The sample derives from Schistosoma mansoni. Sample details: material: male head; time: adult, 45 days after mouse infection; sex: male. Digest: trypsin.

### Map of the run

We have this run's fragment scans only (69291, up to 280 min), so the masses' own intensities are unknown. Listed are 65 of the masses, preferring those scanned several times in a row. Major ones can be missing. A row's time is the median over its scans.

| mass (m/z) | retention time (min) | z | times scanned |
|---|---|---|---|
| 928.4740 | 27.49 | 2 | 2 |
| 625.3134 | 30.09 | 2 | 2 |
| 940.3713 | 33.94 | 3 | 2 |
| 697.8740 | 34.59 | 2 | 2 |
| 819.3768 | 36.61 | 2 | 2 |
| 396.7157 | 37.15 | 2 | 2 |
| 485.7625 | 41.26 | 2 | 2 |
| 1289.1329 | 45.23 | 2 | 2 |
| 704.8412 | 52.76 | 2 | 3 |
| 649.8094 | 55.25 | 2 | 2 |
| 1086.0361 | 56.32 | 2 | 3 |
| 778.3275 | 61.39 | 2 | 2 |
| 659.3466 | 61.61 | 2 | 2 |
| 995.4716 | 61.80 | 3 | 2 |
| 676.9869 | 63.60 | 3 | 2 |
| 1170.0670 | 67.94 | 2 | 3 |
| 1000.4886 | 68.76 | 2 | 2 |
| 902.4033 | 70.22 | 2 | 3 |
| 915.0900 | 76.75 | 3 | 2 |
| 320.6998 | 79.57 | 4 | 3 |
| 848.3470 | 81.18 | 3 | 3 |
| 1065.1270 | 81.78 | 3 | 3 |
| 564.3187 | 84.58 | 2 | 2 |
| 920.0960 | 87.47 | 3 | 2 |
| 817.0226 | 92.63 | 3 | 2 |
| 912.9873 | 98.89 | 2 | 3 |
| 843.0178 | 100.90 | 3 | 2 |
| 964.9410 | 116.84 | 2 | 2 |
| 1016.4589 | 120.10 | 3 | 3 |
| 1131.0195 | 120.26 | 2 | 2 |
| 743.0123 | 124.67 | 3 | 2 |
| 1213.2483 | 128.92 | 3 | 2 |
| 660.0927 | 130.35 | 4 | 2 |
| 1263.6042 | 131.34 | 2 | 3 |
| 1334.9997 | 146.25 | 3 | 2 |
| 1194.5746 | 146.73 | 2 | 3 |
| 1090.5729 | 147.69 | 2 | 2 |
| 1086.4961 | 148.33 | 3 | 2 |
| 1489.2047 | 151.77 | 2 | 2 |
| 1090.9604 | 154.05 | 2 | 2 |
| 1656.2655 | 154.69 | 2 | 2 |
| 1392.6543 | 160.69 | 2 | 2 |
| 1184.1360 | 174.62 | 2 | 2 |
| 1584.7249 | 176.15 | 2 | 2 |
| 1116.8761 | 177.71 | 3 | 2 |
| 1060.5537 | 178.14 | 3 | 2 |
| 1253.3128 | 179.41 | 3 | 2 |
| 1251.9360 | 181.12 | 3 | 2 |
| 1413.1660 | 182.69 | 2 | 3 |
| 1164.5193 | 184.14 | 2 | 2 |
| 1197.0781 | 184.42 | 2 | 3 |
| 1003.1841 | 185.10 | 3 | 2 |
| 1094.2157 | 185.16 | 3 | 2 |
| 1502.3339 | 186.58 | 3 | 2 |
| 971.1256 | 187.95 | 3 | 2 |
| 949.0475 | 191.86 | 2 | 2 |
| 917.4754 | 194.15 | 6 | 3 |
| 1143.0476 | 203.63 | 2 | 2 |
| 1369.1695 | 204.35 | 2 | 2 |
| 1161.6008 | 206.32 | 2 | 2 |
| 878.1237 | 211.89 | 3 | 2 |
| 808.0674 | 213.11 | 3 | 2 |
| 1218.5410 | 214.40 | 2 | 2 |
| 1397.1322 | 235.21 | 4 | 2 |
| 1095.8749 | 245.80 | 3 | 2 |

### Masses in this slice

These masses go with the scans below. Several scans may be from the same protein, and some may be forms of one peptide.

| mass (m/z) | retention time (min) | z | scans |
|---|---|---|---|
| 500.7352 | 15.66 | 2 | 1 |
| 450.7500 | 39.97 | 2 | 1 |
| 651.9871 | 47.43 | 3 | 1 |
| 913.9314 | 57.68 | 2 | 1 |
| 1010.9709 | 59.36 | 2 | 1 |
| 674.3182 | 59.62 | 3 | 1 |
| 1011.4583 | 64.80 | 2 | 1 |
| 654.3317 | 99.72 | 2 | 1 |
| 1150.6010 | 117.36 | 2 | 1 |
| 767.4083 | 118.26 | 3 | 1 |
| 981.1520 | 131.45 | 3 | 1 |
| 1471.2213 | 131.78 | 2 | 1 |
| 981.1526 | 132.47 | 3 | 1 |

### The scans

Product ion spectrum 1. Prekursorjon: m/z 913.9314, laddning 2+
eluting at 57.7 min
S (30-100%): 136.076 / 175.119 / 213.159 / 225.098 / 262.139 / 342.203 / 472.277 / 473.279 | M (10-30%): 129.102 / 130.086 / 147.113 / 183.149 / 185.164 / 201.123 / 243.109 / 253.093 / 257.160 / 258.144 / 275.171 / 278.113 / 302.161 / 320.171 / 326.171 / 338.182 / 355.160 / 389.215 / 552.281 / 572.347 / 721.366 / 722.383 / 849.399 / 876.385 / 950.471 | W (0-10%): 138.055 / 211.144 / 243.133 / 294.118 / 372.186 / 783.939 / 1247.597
Annotation:
m/z 147.11: y1
m/z 275.17: y2
m/z 389.22: y3
m/z 552.28: y4
m/z 722.38: y6
m/z 950.47: y8
m/z 201.12: b2
m/z 338.18: b3
m/z 876.39: b8
m/z 129.10: y1-H2O
m/z 130.09: y1-NH3
m/z 257.16: y2-H2O
m/z 258.14: y2-NH3
m/z 372.19: y3-NH3
m/z 320.17: b3-H2O
m/z 136.08: immonium Y
Potential peptides:
- ISHSSYNSPMGLYNQK via the M+1 peak [confident]

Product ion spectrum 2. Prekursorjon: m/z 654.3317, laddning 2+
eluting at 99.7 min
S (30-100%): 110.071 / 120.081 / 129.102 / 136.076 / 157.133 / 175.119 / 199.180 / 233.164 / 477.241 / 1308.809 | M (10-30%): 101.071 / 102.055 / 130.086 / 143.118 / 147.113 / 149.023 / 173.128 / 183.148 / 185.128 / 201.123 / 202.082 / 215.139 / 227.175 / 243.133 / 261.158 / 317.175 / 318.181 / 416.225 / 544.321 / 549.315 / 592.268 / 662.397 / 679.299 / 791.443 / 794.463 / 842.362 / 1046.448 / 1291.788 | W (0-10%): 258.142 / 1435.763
Annotation:
m/z 175.12: y1
m/z 549.32: y4
m/z 662.40: y5
m/z 791.44: y6
m/z 101.07: immonium Q
m/z 102.06: immonium E
m/z 120.08: immonium F
Potential peptides:
- SSNDLELFVQR [probable]

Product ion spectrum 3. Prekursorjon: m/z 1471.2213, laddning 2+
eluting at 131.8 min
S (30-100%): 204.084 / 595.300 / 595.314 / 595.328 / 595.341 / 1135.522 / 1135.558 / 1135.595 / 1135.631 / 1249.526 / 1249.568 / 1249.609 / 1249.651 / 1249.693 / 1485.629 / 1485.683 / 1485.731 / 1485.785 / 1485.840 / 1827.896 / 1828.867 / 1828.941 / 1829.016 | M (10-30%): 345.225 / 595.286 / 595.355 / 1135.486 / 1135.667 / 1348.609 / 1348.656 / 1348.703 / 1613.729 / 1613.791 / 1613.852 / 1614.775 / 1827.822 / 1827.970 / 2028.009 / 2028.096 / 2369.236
Annotation:
m/z 345.23: y3
m/z 595.31: y5
m/z 1135.56: y11
m/z 1249.61: y12
m/z 1348.70: y13
m/z 1485.73: y14
m/z 1613.79: y15
m/z 1827.97: y17
m/z 2028.01: y19
m/z 2369.24: y22
Potential peptides:
- LEGGTDFGHSITIQHVNPGSIADYSGLR [probable]

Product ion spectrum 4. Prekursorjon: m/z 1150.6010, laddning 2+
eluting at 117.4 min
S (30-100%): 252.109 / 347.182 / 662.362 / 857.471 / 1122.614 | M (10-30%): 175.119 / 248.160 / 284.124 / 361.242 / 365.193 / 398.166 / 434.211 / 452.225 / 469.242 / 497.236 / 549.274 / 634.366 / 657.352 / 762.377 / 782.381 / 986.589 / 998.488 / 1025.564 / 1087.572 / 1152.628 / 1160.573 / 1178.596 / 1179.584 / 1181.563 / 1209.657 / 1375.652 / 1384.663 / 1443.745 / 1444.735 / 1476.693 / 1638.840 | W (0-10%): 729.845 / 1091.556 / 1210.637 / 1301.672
Annotation:
m/z 248.16: y2
m/z 361.24: y3
m/z 857.47: y8
m/z 1025.56: y10
m/z 1122.61: y11
m/z 1209.66: y12
m/z 1638.84: y16
m/z 252.11: b2
m/z 365.19: b3
m/z 452.23: b4
m/z 549.27: b5
m/z 662.36: b6
m/z 1091.56: b10
m/z 1178.60: b11
m/z 1443.75: b14
m/z 347.18: b3-H2O
m/z 434.21: b4-H2O
m/z 1160.57: b11-H2O
m/z 762.38: b15-NH3 2+
m/z 634.37: a6
m/z 284.12: int. PGE
m/z 398.17: int. PGEN
m/z 497.24: int. PGENV
Potential peptides:
- HNISPLPFGQSPPAPGENVLTK [confident]

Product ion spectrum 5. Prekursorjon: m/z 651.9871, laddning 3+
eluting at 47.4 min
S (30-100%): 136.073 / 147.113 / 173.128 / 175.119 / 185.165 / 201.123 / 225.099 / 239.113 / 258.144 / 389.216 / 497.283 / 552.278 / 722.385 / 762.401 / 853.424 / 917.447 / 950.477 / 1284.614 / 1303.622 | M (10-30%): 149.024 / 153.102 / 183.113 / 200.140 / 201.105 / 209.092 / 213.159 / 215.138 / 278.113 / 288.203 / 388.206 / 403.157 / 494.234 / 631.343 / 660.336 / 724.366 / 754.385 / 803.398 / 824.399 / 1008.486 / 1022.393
Annotation:
m/z 147.11: y1
m/z 389.22: y3
m/z 552.28: y4
m/z 722.39: y6
m/z 853.42: y7
m/z 950.48: y8
m/z 803.40: b7
m/z 917.45: b8
m/z 258.14: y2-NH3
m/z 494.23: b9-NH3 2+
Potential peptides:
- KISHSSYNSPMGLYNQK [confident]

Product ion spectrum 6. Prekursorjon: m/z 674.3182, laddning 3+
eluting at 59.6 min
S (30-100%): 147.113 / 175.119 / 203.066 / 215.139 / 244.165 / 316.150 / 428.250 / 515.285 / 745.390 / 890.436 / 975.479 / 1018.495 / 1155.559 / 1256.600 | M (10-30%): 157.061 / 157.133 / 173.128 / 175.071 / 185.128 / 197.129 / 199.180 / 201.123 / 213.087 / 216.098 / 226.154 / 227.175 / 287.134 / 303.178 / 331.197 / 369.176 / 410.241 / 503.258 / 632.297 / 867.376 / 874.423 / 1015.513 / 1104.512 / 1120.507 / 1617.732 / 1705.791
Annotation:
m/z 147.11: y1
m/z 244.17: y2
m/z 331.20: y3
m/z 428.25: y4
m/z 515.29: y5
m/z 890.44: y8
m/z 1018.50: y9
m/z 1155.56: y10
m/z 1256.60: y11
m/z 1705.79: y15
m/z 203.07: b2
m/z 316.15: b3
m/z 226.15: y2-H2O
m/z 410.24: y4-H2O
m/z 1617.73: y14-NH3
m/z 369.18: b4-H2O
m/z 175.07: a2
m/z 157.13: int. IA-CO
m/z 185.13: int. IA
m/z 216.10: int. NT
m/z 287.13: int. ANT
Potential peptides:
- SDIANTYTHQNNFSPSPK [confident]

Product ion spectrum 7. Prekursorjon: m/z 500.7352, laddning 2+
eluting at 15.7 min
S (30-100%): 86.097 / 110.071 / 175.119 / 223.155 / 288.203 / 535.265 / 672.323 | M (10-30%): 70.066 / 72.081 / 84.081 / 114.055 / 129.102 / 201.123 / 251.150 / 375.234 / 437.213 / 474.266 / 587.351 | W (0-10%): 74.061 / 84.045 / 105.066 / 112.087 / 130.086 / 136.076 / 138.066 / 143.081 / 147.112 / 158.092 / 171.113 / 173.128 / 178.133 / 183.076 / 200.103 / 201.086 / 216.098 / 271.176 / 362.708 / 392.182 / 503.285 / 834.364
Annotation:
m/z 175.12: y1
m/z 288.20: y2
m/z 375.23: y3
m/z 535.27: y4
m/z 672.32: y5
m/z 114.06: b1
m/z 201.09: b2
m/z 158.09: y1-NH3
m/z 271.18: y2-NH3
m/z 392.18: y6-NH3 2+
m/z 183.08: b2-H2O
m/z 173.13: int. SI-CO
m/z 201.12: int. SI
m/z 216.10: int. SQ
m/z 84.05: immonium Q-NH3
m/z 86.10: immonium L/I
m/z 110.07: immonium H
m/z 112.09: immonium R-NH3
Potential peptides:
- [Acetyl]-ASQHC[Carbamidomethyl]SIR [confident]

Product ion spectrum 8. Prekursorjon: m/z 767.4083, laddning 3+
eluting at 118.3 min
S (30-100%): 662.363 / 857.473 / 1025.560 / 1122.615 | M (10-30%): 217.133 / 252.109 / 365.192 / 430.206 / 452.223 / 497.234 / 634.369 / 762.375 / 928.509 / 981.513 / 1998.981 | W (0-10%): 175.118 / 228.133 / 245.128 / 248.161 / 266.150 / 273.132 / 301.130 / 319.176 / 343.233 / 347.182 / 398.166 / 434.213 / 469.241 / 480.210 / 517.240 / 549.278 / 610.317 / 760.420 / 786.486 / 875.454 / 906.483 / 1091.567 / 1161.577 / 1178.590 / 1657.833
Same neutral mass as scan 4, at another charge. The peaks in common include that scan's b5, b6, b10, b11, y2, y8, y10 and y11.
Annotation:
m/z 248.16: y2
m/z 760.42: y7
m/z 857.47: y8
m/z 928.51: y9
m/z 1025.56: y10
m/z 1122.62: y11
m/z 252.11: b2
m/z 365.19: b3
m/z 452.22: b4
m/z 549.28: b5
m/z 662.36: b6
m/z 906.48: b8
m/z 1091.57: b10
m/z 1178.59: b11
m/z 343.23: y3-H2O
m/z 347.18: b3-H2O
m/z 434.21: b4-H2O
m/z 1161.58: b11-NH3
m/z 634.37: a6
m/z 217.13: int. PF-CO
m/z 228.13: int. NI
m/z 245.13: int. PF
m/z 266.15: int. PPA
m/z 398.17: int. PGEN
m/z 430.21: int. PFGQ
m/z 497.23: int. PGENV
m/z 517.24: int. PFGQS
m/z 610.32: int. PGENVL
Potential peptides:
- HNISPLPFGQSPPAPGENVLTK [confident]

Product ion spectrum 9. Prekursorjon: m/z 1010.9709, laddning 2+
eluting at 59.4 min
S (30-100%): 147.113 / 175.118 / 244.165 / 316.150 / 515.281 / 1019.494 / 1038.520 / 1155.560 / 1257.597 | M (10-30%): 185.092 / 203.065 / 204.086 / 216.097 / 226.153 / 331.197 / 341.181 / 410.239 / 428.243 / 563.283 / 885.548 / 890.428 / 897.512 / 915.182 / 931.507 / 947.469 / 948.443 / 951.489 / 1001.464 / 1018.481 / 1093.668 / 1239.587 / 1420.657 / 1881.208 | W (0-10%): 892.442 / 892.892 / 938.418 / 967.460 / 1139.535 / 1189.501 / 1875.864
Same neutral mass as scan 6, at another charge and at about the same time. Shared peaks include scan 6's y1, y2, y3, y4, y5, y8, y9 and y10.
Annotation:
m/z 147.11: y1
m/z 244.17: y2
m/z 331.20: y3
m/z 428.24: y4
m/z 515.28: y5
m/z 890.43: y8
m/z 1018.48: y9
m/z 1155.56: y10
m/z 967.46: y17 2+
m/z 203.07: b2
m/z 316.15: b3
m/z 226.15: y2-H2O
m/z 410.24: y4-H2O
m/z 1001.46: y9-NH3
m/z 1239.59: y11-NH3
m/z 185.09: int. SP
m/z 216.10: int. NT
Potential peptides:
- SDIANTYTHQNNFSPSPK [confident]

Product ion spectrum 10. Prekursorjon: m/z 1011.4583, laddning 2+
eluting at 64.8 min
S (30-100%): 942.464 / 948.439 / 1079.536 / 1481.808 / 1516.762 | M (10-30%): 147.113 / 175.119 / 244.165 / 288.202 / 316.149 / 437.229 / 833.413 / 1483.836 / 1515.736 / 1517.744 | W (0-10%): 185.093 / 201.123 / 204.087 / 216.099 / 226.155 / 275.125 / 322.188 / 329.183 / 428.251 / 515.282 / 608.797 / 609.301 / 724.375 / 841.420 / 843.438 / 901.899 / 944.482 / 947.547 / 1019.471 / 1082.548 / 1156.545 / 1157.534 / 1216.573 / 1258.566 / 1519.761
Annotation:
m/z 147.11: y1
m/z 244.17: y2
m/z 428.25: y4
m/z 515.28: y5
m/z 1019.47: y9
m/z 1156.55: y10
m/z 316.15: b3
m/z 226.16: y2-H2O
Potential peptides:
- SDIANTYTHQN[Deamidated]NFSPSPK [unlikely]
- SDIANTYTHQNN[Deamidated]FSPSPK [unlikely]
- SDIANTYTHQ[Deamidated]NNFSPSPK [unlikely]
Positional isomers that this scan does not fully resolve.

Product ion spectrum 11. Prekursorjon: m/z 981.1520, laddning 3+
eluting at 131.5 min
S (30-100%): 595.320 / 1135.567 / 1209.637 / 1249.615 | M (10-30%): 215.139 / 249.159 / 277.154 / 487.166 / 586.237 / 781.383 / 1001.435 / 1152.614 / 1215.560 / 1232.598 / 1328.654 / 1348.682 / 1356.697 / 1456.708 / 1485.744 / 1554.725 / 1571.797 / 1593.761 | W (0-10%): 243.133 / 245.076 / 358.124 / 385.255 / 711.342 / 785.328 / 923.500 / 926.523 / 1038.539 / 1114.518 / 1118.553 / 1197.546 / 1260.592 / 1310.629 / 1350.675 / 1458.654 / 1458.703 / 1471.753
Same neutral mass as scan 3, at another charge and at about the same time. Shared peaks include scan 3's y5, y11, y12, y13 and y14.
Annotation:
m/z 595.32: y5
m/z 781.38: y7
m/z 1135.57: y11
m/z 1249.62: y12
m/z 1348.68: y13
m/z 1485.74: y14
m/z 243.13: b2
m/z 1001.44: b10
m/z 1114.52: b11
m/z 1215.56: b12
m/z 1328.65: b13
m/z 1456.71: b14
m/z 1593.76: b15
m/z 1118.55: y11-NH3
m/z 1232.60: y12-NH3
m/z 1197.55: b12-H2O
m/z 1310.63: b13-H2O
m/z 215.14: a2
Potential peptides:
- LEGGTDFGHSITIQHVNPGSIADYSGLR [probable]

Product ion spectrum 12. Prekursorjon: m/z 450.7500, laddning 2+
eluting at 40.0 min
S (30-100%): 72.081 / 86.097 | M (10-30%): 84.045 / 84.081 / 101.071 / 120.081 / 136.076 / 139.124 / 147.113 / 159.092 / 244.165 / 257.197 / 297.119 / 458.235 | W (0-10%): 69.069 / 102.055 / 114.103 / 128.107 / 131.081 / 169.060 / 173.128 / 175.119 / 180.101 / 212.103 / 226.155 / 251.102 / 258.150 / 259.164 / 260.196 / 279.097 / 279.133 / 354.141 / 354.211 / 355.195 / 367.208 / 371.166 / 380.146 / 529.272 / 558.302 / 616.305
Annotation:
m/z 147.11: y1
m/z 244.17: y2
m/z 558.30: y4
m/z 529.27: b4
m/z 226.16: y2-H2O
m/z 354.21: y3-H2O
m/z 355.20: y3-NH3
m/z 212.10: b2-H2O
m/z 101.07: a1
m/z 84.05: immonium Q-NH3
m/z 84.08: immonium K-NH3
m/z 86.10: immonium L/I
m/z 159.09: immonium W
Potential peptides:
- QTIWQPK [confident]

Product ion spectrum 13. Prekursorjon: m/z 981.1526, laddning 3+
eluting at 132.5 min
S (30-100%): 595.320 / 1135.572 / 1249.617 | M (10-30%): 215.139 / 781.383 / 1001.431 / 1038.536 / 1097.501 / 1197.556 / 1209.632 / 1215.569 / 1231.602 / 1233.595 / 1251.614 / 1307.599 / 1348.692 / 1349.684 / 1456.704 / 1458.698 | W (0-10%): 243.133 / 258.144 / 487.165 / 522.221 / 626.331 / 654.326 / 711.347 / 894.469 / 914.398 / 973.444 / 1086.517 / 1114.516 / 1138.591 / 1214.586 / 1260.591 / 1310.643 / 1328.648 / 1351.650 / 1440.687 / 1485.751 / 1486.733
The same precursor as scan 11. Recurring here: that scan's b13, b14, y5, y7, y11, y12, y13 and y14.
Annotation:
m/z 595.32: y5
m/z 781.38: y7
m/z 894.47: y8
m/z 1135.57: y11
m/z 1249.62: y12
m/z 1348.69: y13
m/z 1485.75: y14
m/z 243.13: b2
m/z 914.40: b9
m/z 1001.43: b10
m/z 1114.52: b11
m/z 1215.57: b12
m/z 1328.65: b13
m/z 1456.70: b14
m/z 1231.60: y12-H2O
m/z 1197.56: b12-H2O
m/z 1310.64: b13-H2O
m/z 215.14: a2
m/z 973.44: a10
m/z 1086.52: a11
m/z 258.14: int. GSI
m/z 1349.68: y13 isotope
Potential peptides:
- LEGGTDFGHSITIQHVNPGSIADYSGLR [confident]

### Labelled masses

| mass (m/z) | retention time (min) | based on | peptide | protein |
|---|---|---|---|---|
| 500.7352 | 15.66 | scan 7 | [Acetyl]-ASQHC[Carbamidomethyl]SIR | Putative pdz and lim domain protein (G4VPH8) |
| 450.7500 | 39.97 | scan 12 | QTIWQPK | Putative pdz and lim domain protein (G4VPH8) |
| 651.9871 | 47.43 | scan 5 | KISHSSYNSPMGLYNQK | Putative pdz and lim domain protein (G4VPH8) |
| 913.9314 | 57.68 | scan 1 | ISHSSYNSPMGLYNQK via the M+1 peak | Putative pdz and lim domain protein (G4VPH8) |
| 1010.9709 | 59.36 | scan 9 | SDIANTYTHQNNFSPSPK | Putative pdz and lim domain protein (G4VPH8) |
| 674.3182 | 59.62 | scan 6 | SDIANTYTHQNNFSPSPK | Putative pdz and lim domain protein (G4VPH8) |
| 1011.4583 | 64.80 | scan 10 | SDIANTYTHQN[Deamidated]NFSPSPK (site uncertain) | Putative pdz and lim domain protein (G4VPH8) |
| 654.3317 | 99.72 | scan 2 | SSNDLELFVQR | Putative pdz and lim domain protein (G4VPH8) |
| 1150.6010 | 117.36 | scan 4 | HNISPLPFGQSPPAPGENVLTK | Putative pdz and lim domain protein (G4VPH8) |
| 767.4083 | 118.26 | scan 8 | HNISPLPFGQSPPAPGENVLTK | Putative pdz and lim domain protein (G4VPH8) |
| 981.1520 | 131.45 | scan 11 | LEGGTDFGHSITIQHVNPGSIADYSGLR | Putative pdz and lim domain protein (G4VPH8) |
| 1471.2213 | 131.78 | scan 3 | LEGGTDFGHSITIQHVNPGSIADYSGLR | Putative pdz and lim domain protein (G4VPH8) |
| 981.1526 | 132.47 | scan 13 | LEGGTDFGHSITIQHVNPGSIADYSGLR | Putative pdz and lim domain protein (G4VPH8) |

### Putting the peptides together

- Scans 1, 2, 3, 4, 5, 6, 7, 8, 9, 10, 11, 12 and 13: 8 peptides of Putative pdz and lim domain protein (G4VPH8). These scans cover residues 2-9, 23-50, 78-106, 124-130, 171-192 and 200-216 of its 321 residues.